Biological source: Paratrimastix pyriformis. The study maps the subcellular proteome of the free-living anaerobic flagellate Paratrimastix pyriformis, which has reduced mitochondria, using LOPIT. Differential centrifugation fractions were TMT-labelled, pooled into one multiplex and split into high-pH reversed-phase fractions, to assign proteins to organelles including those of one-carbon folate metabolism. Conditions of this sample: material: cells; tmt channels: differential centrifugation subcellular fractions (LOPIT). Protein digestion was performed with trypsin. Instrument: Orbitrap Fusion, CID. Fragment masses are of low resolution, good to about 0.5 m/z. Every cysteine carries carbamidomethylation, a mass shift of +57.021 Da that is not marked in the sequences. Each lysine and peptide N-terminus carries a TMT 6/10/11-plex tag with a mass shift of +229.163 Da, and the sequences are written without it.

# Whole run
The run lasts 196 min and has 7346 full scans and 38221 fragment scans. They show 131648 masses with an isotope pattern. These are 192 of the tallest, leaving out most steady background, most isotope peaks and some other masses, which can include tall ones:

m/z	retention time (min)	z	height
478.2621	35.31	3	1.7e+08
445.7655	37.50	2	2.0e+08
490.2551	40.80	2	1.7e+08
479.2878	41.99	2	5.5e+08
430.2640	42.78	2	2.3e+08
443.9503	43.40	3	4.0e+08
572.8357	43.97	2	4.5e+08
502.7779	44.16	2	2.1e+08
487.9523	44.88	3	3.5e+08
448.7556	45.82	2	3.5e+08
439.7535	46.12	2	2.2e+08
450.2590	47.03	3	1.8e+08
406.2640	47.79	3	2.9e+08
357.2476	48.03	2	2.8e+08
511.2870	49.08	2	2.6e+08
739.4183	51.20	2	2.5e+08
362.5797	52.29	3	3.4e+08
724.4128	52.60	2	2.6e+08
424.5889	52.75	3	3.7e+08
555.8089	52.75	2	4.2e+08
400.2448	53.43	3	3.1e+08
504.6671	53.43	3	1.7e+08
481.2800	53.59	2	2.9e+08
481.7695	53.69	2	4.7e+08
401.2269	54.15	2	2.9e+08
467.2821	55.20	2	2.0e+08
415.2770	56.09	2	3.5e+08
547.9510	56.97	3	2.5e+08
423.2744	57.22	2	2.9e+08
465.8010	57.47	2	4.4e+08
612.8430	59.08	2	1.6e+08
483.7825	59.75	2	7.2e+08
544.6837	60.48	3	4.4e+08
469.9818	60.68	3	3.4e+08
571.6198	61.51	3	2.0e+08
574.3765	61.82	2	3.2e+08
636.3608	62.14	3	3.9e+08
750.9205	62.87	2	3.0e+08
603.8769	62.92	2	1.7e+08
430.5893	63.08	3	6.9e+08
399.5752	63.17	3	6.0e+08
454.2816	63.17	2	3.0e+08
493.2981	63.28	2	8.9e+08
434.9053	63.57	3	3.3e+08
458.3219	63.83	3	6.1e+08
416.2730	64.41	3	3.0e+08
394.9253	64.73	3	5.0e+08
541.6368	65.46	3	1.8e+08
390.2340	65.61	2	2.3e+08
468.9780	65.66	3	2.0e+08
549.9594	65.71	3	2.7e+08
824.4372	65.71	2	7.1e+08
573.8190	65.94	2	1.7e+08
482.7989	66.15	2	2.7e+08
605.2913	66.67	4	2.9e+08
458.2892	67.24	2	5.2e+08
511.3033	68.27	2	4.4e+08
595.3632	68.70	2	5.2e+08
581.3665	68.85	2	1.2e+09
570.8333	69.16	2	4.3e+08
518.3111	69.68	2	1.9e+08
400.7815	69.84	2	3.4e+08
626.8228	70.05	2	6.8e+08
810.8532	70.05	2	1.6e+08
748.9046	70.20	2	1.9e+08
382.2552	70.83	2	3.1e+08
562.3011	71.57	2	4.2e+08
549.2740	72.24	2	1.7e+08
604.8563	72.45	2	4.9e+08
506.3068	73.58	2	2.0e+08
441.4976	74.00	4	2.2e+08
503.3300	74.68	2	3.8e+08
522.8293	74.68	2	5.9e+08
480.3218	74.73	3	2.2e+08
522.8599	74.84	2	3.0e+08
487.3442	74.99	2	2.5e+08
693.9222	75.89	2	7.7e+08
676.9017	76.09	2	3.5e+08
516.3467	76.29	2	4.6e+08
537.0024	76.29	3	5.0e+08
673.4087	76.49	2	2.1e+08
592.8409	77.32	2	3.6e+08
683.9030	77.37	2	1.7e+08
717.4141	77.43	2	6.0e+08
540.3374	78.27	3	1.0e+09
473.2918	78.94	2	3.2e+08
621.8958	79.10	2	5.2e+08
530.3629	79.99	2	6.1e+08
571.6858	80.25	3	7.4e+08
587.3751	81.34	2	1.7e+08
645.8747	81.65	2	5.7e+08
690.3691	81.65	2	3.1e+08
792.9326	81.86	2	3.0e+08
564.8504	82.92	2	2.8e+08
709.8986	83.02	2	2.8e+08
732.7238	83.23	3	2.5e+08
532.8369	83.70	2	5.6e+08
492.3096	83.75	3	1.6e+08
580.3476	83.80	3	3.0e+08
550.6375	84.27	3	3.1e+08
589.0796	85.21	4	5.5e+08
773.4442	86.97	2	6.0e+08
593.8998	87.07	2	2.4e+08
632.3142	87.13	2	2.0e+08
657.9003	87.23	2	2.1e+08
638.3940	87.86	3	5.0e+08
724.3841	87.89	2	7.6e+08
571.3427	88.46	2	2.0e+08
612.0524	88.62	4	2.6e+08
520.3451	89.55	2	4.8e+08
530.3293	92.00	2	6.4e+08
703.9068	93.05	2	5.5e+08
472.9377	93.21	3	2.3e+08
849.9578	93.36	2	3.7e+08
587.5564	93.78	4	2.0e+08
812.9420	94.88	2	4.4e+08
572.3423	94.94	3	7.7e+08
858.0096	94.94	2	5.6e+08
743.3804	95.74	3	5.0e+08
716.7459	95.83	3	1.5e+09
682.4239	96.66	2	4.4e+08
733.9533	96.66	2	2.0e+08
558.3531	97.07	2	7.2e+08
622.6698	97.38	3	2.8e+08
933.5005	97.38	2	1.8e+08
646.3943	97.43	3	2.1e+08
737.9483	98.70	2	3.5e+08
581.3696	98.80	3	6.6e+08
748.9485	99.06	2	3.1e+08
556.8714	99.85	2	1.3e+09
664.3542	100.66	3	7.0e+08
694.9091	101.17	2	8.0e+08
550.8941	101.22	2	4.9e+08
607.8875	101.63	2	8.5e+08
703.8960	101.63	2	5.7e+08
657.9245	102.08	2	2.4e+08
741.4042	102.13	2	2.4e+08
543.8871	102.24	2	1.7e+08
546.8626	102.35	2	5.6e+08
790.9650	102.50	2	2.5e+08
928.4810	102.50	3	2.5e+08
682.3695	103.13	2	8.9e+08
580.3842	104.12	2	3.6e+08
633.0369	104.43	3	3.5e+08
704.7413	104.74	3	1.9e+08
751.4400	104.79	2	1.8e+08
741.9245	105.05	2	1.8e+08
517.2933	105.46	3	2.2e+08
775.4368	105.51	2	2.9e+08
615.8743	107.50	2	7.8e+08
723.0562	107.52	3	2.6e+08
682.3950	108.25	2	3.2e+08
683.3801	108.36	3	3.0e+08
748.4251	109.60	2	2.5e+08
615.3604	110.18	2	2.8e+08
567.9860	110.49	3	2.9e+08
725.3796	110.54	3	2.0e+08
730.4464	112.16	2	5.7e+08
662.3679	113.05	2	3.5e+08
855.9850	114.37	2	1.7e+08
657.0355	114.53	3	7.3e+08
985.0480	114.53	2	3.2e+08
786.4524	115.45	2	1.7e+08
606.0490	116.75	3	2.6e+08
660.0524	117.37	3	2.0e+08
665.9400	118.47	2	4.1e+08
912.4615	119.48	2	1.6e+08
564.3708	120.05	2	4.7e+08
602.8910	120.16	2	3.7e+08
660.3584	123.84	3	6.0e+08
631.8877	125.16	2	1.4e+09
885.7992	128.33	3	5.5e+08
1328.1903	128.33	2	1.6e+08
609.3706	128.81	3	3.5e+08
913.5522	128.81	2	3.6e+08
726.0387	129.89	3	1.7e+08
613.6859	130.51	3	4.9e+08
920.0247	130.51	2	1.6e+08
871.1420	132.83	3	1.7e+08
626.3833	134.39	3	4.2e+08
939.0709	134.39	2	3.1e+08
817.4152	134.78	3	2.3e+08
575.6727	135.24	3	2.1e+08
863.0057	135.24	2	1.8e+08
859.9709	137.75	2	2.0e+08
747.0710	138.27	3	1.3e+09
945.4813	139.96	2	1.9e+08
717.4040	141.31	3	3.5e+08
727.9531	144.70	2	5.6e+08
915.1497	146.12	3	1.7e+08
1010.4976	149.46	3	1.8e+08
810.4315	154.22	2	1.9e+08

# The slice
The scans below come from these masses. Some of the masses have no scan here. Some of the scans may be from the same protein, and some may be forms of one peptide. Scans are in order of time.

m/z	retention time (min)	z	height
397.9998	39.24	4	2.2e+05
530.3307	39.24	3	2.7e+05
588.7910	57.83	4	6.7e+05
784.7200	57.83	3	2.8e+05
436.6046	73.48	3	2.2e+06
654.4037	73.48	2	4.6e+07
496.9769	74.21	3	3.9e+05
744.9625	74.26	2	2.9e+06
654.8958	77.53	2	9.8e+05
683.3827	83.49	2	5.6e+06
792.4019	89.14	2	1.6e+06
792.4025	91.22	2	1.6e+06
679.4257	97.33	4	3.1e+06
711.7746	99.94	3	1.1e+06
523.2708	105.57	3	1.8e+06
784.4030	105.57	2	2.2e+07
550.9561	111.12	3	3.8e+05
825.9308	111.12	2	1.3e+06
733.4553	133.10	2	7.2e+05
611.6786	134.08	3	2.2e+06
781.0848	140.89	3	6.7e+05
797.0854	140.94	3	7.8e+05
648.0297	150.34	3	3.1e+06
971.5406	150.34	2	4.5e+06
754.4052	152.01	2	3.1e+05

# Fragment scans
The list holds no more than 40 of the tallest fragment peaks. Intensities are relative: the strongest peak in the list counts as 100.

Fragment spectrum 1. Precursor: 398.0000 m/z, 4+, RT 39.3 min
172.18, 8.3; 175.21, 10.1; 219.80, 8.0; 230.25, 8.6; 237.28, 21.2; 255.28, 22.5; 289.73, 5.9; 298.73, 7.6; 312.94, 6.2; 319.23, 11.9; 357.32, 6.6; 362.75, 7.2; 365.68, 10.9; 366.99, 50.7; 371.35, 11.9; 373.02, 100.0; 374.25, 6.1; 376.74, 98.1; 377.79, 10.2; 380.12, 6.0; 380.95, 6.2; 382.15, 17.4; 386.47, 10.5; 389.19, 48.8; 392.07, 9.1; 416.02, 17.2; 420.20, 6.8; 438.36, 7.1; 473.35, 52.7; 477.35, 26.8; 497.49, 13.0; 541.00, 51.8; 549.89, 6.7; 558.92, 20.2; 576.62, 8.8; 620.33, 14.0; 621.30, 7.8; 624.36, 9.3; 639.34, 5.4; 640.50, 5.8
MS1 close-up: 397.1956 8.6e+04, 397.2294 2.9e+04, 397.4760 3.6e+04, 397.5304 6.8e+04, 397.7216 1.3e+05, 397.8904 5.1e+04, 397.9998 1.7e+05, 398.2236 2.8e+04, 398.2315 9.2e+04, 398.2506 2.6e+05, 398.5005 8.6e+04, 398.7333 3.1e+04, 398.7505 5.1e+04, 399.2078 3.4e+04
Leading candidate: HAASYKPK, almost certain, 99%
Fragment ions:
373.02  b6+++
473.35  y2
541.00  y5++
255.28  b3++
237.28  y2++
558.92  b6++
416.02  y3++
497.49  y4++
371.35  b5-H2O++
576.62  y6++
219.80  b2++
298.73  b4++
438.36  b2
420.20  b2-H2O
549.89  b6-H2O++
380.12  b5++
289.73  b4-H2O++

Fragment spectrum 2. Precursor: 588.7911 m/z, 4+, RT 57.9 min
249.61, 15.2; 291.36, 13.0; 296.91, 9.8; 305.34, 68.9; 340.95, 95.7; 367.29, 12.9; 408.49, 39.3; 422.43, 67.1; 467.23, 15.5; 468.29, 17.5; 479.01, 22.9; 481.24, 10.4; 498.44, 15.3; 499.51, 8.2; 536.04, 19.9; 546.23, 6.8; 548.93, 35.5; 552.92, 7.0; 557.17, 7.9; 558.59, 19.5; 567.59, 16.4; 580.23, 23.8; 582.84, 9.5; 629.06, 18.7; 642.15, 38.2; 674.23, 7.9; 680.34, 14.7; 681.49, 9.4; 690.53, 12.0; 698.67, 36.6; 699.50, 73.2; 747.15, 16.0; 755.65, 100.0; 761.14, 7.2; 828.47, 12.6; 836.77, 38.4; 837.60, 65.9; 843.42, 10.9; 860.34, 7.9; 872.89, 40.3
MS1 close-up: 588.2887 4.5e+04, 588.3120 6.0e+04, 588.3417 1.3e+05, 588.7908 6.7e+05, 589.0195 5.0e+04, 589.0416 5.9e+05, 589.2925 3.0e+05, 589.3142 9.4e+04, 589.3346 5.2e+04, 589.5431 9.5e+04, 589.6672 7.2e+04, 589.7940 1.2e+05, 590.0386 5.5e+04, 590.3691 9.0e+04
Leading candidate: HNQAYLNGEVHWQAGENR, almost certain, 99%
Fragment ions:
755.65  y13++
340.95  b4++
305.34  b3++
422.43  b5++
872.89  y15++
836.77  y14++
642.15  y11++
698.67  y12++
548.93  y9++
479.01  b6++
536.04  b7++
558.59  y14+++
629.06  b9++
747.15  b11++
680.34  b4
367.29  b1
843.42  b5
481.24  b2
674.23  y6
860.34  y7
546.23  y5

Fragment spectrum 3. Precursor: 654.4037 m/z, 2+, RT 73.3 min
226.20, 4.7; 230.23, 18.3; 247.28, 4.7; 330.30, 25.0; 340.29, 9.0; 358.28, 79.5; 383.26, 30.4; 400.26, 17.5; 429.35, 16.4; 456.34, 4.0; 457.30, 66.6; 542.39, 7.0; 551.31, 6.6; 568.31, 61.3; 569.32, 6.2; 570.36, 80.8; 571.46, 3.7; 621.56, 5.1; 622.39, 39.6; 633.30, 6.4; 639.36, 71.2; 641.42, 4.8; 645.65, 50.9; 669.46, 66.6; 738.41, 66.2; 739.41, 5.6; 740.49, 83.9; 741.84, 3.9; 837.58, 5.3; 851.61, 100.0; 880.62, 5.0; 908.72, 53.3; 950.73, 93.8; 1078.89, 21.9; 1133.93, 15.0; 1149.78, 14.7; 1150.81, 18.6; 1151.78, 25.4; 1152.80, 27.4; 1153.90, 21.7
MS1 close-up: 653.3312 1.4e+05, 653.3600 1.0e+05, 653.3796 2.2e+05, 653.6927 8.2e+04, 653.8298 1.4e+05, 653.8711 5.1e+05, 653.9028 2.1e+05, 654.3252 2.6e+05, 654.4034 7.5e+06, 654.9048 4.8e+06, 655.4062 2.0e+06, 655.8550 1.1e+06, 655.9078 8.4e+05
Leading candidate: QVLVAPAPGAR, almost certain, 99%
Fragment ions:
851.61  y9
950.73  y10
740.49  b5
570.36  b3
358.28  b1
639.36  y7
457.30  b2
669.46  b4
738.41  y8
568.31  y6
908.72  b7
645.65  p-H2O++
622.39  y7-NH3
383.26  y4-NH3
330.30  a1
400.26  y4
429.35  a2
542.39  a3
551.31  y6-NH3
569.32  y6 iso1
739.41  y8 iso1
837.58  b6
880.62  a7
641.42  a4
571.46  b3 iso1

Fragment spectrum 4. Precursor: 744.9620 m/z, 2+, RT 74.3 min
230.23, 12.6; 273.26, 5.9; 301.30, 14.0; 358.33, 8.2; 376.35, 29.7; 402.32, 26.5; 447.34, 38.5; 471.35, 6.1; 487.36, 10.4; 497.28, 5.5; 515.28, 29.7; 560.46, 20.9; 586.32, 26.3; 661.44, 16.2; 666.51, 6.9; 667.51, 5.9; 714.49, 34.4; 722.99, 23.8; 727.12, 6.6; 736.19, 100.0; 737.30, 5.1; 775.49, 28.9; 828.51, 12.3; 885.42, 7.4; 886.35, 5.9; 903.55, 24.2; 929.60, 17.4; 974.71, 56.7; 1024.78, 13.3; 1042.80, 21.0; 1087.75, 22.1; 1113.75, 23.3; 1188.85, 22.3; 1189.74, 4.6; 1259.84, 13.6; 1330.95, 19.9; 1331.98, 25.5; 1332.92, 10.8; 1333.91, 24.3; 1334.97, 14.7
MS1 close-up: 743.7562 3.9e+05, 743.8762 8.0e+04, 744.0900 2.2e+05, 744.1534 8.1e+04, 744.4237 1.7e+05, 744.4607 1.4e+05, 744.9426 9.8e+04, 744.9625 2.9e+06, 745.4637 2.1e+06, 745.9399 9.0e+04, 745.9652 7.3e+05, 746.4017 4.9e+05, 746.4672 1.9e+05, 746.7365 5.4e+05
Leading candidate: ATIAQNTIAK, almost certain, 99%
Fragment ions:
736.19  p-H2O++
974.71  y7
447.34  y2
714.49  b5
376.35  y1
515.28  b3
775.49  y5
402.32  b2
586.32  b4
903.55  y6
1113.75  b9
1188.85  y9
1087.75  y8
1042.80  b8
560.46  y3
929.60  b7
661.44  y4
301.30  b1
828.51  b6
487.36  a3
358.33  y1-H2O
273.26  a1
497.28  b3-H2O
1189.74  y9 iso1

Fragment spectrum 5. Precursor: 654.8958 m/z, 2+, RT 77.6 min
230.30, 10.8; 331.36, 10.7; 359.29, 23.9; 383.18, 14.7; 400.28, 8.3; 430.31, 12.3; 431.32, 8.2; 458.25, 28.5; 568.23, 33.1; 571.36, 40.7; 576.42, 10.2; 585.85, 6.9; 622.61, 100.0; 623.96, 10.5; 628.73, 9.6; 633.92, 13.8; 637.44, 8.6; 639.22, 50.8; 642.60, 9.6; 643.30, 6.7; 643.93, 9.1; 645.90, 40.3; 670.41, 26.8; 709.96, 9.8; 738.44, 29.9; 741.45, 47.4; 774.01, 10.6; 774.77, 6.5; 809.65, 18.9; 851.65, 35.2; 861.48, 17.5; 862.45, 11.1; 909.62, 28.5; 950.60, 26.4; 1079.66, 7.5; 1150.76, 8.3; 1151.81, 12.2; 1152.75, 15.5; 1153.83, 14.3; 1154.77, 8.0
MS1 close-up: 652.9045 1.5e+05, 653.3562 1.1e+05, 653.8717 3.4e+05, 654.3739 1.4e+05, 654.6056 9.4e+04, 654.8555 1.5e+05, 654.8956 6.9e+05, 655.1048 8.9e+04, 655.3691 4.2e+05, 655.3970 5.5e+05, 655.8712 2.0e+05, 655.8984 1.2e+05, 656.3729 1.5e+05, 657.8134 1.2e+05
Relative to scan 3, the neutral mass is about 0.98 Da heavier. The peaks in common include that scan's y4, y6, y7, y8, y9 and y10.
Leading candidate: Q[Deamidated]VLVAPAPGAR, almost certain, 99%
Fragment ions:
639.22  y7
741.45  b5
571.36  b3
645.90  p-H2O++
851.65  y9
568.23  y6
738.44  y8
458.25  b2
909.62  b7
670.41  b4
950.60  y10
359.29  b1
383.18  y4-NH3
430.31  a2
331.36  a1
400.28  y4

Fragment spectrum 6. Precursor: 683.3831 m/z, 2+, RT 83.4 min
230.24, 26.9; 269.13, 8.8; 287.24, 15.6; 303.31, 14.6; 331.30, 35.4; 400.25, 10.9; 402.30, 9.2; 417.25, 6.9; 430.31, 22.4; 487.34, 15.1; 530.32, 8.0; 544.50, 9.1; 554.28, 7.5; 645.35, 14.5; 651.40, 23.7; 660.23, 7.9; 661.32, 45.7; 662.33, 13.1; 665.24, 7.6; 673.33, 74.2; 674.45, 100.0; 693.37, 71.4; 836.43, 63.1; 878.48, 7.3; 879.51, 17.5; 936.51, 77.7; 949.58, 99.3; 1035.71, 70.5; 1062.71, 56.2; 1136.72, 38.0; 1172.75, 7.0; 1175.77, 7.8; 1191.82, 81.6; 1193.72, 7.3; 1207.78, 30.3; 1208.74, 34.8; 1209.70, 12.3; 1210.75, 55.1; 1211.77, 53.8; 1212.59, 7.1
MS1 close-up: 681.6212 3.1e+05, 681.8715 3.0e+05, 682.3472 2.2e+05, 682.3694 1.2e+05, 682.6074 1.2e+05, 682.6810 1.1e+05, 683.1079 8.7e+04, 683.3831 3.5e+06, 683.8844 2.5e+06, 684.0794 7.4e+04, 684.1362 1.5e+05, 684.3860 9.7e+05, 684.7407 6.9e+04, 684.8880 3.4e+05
Leading candidate: TVGGEYLIER, almost certain, 99%
Fragment ions:
674.45  p-H2O++
949.58  b7
1191.82  b9
936.51  y8
673.33  b5
693.37  y5
1035.71  y9
836.43  b6
1062.71  b8
331.30  b1
430.31  b2
879.51  y7
287.24  y2-NH3
487.34  b3
303.31  a1
645.35  a5
400.25  y3-NH3
402.30  a2
544.50  b4
530.32  y4
417.25  y3

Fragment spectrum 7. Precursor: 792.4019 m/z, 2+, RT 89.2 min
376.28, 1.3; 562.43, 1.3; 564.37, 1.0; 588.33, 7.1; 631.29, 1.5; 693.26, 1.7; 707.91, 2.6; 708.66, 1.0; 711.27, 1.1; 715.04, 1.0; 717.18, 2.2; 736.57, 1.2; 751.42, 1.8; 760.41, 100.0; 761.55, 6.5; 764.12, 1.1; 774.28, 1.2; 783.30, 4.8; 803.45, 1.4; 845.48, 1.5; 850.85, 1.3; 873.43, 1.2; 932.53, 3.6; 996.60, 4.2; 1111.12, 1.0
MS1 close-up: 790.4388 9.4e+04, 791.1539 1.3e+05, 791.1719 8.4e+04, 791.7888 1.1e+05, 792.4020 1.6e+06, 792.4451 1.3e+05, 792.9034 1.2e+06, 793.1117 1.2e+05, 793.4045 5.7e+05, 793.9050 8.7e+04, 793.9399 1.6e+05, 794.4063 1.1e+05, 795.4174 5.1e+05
Leading candidate: GWDEGVM[Oxidation]GMK, more likely than not, 80%; or GWDEGVMGM[Oxidation]K, less likely, 10%
The doubt is over which residue is modified.
Fragment ions (top candidate):
588.33  b3
783.30  p-H2O++
996.60  y7
717.18  b4

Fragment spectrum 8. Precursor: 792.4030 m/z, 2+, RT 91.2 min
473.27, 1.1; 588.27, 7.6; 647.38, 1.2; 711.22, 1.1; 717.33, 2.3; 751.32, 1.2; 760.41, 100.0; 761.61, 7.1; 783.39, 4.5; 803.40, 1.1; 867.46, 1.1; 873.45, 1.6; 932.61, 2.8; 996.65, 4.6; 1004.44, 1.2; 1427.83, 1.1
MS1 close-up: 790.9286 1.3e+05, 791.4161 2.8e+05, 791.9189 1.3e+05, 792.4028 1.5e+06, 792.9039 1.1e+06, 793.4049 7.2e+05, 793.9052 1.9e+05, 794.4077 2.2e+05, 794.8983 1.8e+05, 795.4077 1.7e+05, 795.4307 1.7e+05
Leading candidate: GWDEGVMGM[Oxidation]K, more likely than not, 80%; or GWDEGVM[Oxidation]GMK, less likely, 5%
The doubt is over which residue is modified.
Fragment ions (top candidate):
588.27  b3
996.65  y7
783.39  p-H2O++
717.33  b4
873.45  b6
1004.44  b7
867.46  y6
473.27  b2

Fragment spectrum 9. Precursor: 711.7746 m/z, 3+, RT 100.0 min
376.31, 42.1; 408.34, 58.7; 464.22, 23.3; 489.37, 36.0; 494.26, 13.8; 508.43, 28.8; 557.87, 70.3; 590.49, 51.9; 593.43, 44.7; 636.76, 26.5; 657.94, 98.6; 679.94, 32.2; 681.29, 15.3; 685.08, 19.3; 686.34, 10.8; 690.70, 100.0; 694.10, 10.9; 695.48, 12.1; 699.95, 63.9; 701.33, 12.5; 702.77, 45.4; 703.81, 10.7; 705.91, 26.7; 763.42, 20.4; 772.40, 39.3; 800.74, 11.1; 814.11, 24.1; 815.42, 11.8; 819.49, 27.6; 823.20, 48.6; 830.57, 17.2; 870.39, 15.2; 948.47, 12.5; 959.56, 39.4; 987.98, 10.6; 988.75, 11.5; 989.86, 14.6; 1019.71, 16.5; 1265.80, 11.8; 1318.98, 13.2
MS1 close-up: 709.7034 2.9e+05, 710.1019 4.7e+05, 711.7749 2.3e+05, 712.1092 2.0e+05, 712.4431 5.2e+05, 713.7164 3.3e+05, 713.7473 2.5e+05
Leading candidate: LKDSIVAETQTIK, almost certain, 99%
Fragment ions:
657.94  b8++
557.87  b6++
408.34  b3++
590.49  y3
823.20  b11++
593.43  b7++
376.31  y1
772.40  b10++
489.37  y2
508.43  b5++
819.49  y5
705.91  p-H2O+++
814.11  b11-H2O++
763.42  b10-H2O++
1019.71  y7
948.47  y6
815.42  b3

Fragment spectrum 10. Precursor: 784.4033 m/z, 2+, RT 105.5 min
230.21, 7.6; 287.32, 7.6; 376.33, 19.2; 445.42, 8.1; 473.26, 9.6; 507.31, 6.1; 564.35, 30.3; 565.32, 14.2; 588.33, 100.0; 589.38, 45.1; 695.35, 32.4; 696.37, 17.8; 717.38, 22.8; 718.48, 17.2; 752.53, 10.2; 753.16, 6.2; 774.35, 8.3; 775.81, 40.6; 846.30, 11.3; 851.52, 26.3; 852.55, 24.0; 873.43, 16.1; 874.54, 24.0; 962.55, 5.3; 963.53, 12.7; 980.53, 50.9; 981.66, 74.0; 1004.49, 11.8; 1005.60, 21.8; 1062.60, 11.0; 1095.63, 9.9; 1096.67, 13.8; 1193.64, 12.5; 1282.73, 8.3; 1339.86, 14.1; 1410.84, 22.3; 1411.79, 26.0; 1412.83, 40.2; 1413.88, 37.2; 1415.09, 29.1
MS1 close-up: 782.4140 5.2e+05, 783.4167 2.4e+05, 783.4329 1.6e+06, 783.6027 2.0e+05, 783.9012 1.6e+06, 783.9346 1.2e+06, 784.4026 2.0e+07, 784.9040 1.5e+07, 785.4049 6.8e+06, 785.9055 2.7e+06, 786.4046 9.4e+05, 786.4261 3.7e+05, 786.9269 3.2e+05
Leading candidate: GWDEGVMGMK, almost certain, 99%
Fragment ions:
588.33  b3
980.53  y7
589.38  b3 iso1
775.81  p-H2O++
695.35  y4
564.35  y3
851.52  y6
717.38  b4
376.33  y1
696.37  y4 iso1
873.43  b6
565.32  y3 iso1
963.53  y7-NH3
1004.49  b7
1095.63  y8
473.26  b2
774.35  b5
445.42  a2
287.32  b1
507.31  y2
962.55  y7-H2O

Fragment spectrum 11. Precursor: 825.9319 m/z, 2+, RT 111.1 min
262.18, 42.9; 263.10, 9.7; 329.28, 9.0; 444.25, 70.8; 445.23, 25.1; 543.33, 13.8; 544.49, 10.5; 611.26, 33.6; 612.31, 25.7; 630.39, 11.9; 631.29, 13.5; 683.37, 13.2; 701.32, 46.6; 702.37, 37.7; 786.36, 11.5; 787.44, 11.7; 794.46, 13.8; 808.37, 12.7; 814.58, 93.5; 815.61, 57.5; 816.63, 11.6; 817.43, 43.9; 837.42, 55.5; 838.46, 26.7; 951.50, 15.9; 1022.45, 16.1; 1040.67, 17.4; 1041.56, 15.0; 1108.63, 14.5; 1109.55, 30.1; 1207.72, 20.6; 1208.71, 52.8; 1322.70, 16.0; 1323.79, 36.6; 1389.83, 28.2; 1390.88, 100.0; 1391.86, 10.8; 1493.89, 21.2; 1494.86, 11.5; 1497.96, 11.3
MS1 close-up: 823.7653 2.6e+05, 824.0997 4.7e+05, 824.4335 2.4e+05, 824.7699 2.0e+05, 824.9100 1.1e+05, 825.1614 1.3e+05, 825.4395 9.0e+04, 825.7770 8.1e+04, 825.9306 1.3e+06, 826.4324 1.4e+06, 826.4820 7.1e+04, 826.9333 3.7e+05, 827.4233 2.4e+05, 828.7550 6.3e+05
Leading candidate: VDVSAIPESFDSR, almost certain, 99%
Fragment ions:
814.58  b6
444.25  b2
815.61  b6 iso1
837.42  y7
701.32  b5
262.18  y2
611.26  y5
1389.83  b11
838.46  y7 iso1
445.23  b2 iso1
1207.72  y11
1040.67  b8
1322.70  y12
1108.63  y10
543.33  b3
683.37  b5-H2O
630.39  b4
329.28  b1

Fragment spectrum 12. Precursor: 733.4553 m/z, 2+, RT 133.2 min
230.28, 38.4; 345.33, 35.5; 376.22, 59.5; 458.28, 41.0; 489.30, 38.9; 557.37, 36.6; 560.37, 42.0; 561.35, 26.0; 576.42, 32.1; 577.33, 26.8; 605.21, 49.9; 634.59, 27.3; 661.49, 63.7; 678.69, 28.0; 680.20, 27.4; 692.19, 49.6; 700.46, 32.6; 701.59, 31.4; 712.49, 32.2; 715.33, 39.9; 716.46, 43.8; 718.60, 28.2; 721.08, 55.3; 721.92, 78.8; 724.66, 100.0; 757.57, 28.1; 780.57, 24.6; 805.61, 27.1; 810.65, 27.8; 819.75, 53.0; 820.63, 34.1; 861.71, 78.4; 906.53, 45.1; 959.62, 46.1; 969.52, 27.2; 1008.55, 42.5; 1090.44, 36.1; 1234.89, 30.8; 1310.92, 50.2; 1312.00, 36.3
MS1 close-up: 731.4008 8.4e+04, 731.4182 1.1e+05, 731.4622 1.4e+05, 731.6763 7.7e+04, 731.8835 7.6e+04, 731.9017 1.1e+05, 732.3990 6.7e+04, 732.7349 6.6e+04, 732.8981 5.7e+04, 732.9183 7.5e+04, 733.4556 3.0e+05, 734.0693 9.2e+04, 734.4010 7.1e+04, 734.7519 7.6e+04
Leading candidate: DLFSLTAIK, almost certain, 99%
Fragment ions:
724.66  p-H2O++
861.71  y6
661.49  y4
376.22  y1
605.21  b3
692.19  b4
906.53  b6
1008.55  y7
560.37  y3
458.28  b2
489.30  y2
1090.44  b8
345.33  b1
757.57  y5-NH3
805.61  b5

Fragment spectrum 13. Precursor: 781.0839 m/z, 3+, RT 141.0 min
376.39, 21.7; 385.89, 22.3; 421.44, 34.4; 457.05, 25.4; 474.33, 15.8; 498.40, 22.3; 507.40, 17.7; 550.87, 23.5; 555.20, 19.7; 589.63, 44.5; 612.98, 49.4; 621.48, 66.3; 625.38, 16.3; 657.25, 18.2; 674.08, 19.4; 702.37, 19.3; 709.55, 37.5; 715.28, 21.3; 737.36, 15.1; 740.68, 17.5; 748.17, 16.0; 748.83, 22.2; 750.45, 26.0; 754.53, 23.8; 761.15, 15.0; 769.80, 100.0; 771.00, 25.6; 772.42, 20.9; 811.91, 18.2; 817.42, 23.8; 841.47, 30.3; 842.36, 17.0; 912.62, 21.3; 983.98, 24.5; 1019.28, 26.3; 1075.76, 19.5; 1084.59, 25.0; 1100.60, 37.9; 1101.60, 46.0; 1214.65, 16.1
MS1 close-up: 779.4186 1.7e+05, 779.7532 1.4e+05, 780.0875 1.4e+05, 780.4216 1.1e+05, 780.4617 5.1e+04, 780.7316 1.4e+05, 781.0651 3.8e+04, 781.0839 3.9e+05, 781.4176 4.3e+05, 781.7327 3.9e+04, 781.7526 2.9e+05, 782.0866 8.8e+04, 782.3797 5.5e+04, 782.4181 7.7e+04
Leading candidate: QVTVLAATNNPWDLDDALR, almost certain, 99%
Fragment ions:
621.48  b10++
589.63  y5
1100.60  y9
421.44  b6++
841.47  b6
817.42  y7
550.87  y9++
715.28  y12++
912.62  b7
702.37  y6
842.36  b6 iso1
1214.65  y10
474.33  y4

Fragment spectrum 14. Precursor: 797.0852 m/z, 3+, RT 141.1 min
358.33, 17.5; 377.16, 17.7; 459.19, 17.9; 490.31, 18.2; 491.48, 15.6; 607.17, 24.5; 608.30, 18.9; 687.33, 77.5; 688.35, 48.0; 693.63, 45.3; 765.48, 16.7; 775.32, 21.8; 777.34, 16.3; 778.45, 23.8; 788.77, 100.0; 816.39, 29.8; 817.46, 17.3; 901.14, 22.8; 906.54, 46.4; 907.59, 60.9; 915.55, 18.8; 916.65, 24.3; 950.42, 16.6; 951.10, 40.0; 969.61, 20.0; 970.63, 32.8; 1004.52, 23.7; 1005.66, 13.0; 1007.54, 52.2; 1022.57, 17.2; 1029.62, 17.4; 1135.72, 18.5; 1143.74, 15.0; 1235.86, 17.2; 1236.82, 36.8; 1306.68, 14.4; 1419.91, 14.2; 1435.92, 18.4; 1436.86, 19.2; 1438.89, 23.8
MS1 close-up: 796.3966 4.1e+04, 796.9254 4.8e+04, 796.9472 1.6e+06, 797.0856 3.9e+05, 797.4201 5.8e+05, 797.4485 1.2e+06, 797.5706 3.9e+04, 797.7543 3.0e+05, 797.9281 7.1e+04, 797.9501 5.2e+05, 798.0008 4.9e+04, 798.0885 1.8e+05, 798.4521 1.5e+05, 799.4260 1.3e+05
Leading candidate: LLAADEASWQAGSAEAVLMAR, about even, 60%
Fragment ions:
693.63  b11++
1004.52  y10
901.14  b16++
490.31  y4
377.16  y3
765.48  b13++ or y15-H2O++
950.42  b17++
1005.66  y10 iso1

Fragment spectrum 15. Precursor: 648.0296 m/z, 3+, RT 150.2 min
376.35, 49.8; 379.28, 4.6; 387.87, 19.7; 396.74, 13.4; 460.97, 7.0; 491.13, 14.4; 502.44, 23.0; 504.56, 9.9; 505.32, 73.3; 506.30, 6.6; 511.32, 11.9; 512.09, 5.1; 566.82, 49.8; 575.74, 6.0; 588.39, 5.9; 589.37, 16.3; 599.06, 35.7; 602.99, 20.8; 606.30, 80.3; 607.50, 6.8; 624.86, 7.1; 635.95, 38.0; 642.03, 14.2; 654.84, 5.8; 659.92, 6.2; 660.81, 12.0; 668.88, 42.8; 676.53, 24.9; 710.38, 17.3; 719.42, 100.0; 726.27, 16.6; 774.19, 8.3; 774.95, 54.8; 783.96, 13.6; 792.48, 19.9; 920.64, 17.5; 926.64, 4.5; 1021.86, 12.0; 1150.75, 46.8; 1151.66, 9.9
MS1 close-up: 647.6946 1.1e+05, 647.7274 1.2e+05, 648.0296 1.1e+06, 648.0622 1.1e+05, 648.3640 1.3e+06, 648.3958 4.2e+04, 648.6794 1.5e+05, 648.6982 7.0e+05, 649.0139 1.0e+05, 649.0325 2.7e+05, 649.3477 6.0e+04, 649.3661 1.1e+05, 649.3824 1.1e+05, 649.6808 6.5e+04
Leading candidate: LFVSPFTEWTEK, almost certain, 99%
Fragment ions:
719.42  b10++
606.30  y3
505.32  y2
774.95  b11-H2O++
566.82  b8-H2O++
376.35  y1
1150.75  b8
668.88  b9++
676.53  b4
502.44  b7-H2O++
792.48  y4
920.64  b6
710.38  b10-H2O++
589.37  b3 or y3-NH3
783.96  b11++
396.74  y4++
1021.86  b7
511.32  b7++
1151.66  b8 iso1
624.86  y8-H2O++
460.97  b6++
607.50  y3 iso1
506.30  y2 iso1
659.92  b9-H2O++
575.74  b8++
588.39  y3-H2O

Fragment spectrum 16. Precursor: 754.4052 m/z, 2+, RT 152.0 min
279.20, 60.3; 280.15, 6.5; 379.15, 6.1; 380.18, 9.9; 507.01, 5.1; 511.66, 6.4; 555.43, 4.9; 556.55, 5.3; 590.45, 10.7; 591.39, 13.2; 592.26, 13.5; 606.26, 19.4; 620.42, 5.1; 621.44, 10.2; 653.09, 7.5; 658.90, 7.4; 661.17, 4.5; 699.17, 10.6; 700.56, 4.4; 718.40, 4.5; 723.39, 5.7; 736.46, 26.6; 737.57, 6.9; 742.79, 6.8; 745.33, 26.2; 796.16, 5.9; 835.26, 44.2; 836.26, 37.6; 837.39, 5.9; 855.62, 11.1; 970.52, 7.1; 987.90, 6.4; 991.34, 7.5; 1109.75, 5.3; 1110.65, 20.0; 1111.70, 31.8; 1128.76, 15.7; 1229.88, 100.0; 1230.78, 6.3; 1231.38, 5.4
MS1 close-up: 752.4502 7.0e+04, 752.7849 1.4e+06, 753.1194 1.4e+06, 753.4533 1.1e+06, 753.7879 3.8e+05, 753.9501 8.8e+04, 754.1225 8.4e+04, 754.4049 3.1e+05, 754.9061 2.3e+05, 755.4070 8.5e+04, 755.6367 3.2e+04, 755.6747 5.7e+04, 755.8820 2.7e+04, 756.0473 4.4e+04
Leading candidate: IIGWGVDGTTPY, about even, 55%
Fragment ions:
1229.88  b10
279.20  y2
745.33  p-H2O++
1110.65  b9-H2O
1128.76  b9
855.62  b6
699.17  b4
380.18  y3
970.52  b7
1230.78  b10 iso1

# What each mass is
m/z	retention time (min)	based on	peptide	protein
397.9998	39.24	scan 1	HAASYKPK	Cholinephosphotransferase 1 (A0ABQ8U6W6)
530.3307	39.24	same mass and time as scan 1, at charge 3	HAASYKPK	Cholinephosphotransferase 1 (A0ABQ8U6W6)
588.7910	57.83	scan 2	HNQAYLNGEVHWQAGENR	Cathepsin B (A0ABQ8UJB0)
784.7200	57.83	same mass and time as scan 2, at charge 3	HNQAYLNGEVHWQAGENR	Cathepsin B (A0ABQ8UJB0)
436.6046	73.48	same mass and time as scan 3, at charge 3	QVLVAPAPGAR	peptidylprolyl isomerase (A0ABQ8UNS6)
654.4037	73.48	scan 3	QVLVAPAPGAR	peptidylprolyl isomerase (A0ABQ8UNS6)
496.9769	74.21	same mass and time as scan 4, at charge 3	ATIAQNTIAK	Penicillin amidase (A0ABQ8U8P4)
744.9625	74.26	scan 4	ATIAQNTIAK	Penicillin amidase (A0ABQ8U8P4)
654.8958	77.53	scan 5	Q[Deamidated]VLVAPAPGAR	peptidylprolyl isomerase (A0ABQ8UNS6)
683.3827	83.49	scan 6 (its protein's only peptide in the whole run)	TVGGEYLIER	Adaptor protein complex 3 (AP-3) (A0ABQ8UDL5) (rests on one peptide)
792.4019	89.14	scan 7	GWDEGVM[Oxidation]GMK (site uncertain)	peptidylprolyl isomerase (A0ABQ8UNS6)
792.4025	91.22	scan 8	GWDEGVMGM[Oxidation]K (site uncertain)	peptidylprolyl isomerase (A0ABQ8UNS6)
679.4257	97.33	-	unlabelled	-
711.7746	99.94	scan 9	LKDSIVAETQTIK	KATNA1
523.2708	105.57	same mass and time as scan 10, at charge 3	GWDEGVMGMK	peptidylprolyl isomerase (A0ABQ8UNS6)
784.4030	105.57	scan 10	GWDEGVMGMK	peptidylprolyl isomerase (A0ABQ8UNS6)
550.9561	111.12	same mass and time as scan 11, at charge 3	VDVSAIPESFDSR	Cathepsin B (A0ABQ8UJB0)
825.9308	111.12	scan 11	VDVSAIPESFDSR	Cathepsin B (A0ABQ8UJB0)
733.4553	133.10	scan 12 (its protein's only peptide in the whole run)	DLFSLTAIK	Symplekin C-terminal domain-containing protein (A0ABQ8UXK0) (rests on one peptide)
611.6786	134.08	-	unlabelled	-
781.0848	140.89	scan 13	QVTVLAATNNPWDLDDALR	KATNA1
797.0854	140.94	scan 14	LLAADEASWQAGSAEAVLMAR (uncertain)	Penicillin amidase (A0ABQ8U8P4), if the peptide is right
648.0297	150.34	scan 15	LFVSPFTEWTEK	Cholinephosphotransferase 1 (A0ABQ8U6W6)
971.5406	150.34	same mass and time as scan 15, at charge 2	LFVSPFTEWTEK	Cholinephosphotransferase 1 (A0ABQ8U6W6)
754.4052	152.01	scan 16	IIGWGVDGTTPY (uncertain)	Cathepsin B (A0ABQ8UJB0), if the peptide is right

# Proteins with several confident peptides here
- Scans 1 and 15: 2 peptides of Cholinephosphotransferase 1 (PAPYR_9998, A0ABQ8U6W6). These scans cover residues 12-19 and 29-40 of its 416 residues.
- Scans 2 and 11: 2 peptides of Cathepsin B (PAPYR_4851, A0ABQ8UJB0). These scans cover residues 23-40 and 68-80 of its 308 residues. Scan 16 may belong here too.
- Scans 3, 5, 7, 8 and 10: 2 peptides of peptidylprolyl isomerase (PAPYR_5019, A0ABQ8UNS6). These scans cover residues 452-462 and 507-516 of its 557 residues.
- Scans 9 and 13: 2 peptides of Katanin p60 ATPase-containing subunit A1 (KATNA1, A0ABQ8UK73). These scans cover residues 54-66 and 404-422 of its 570 residues.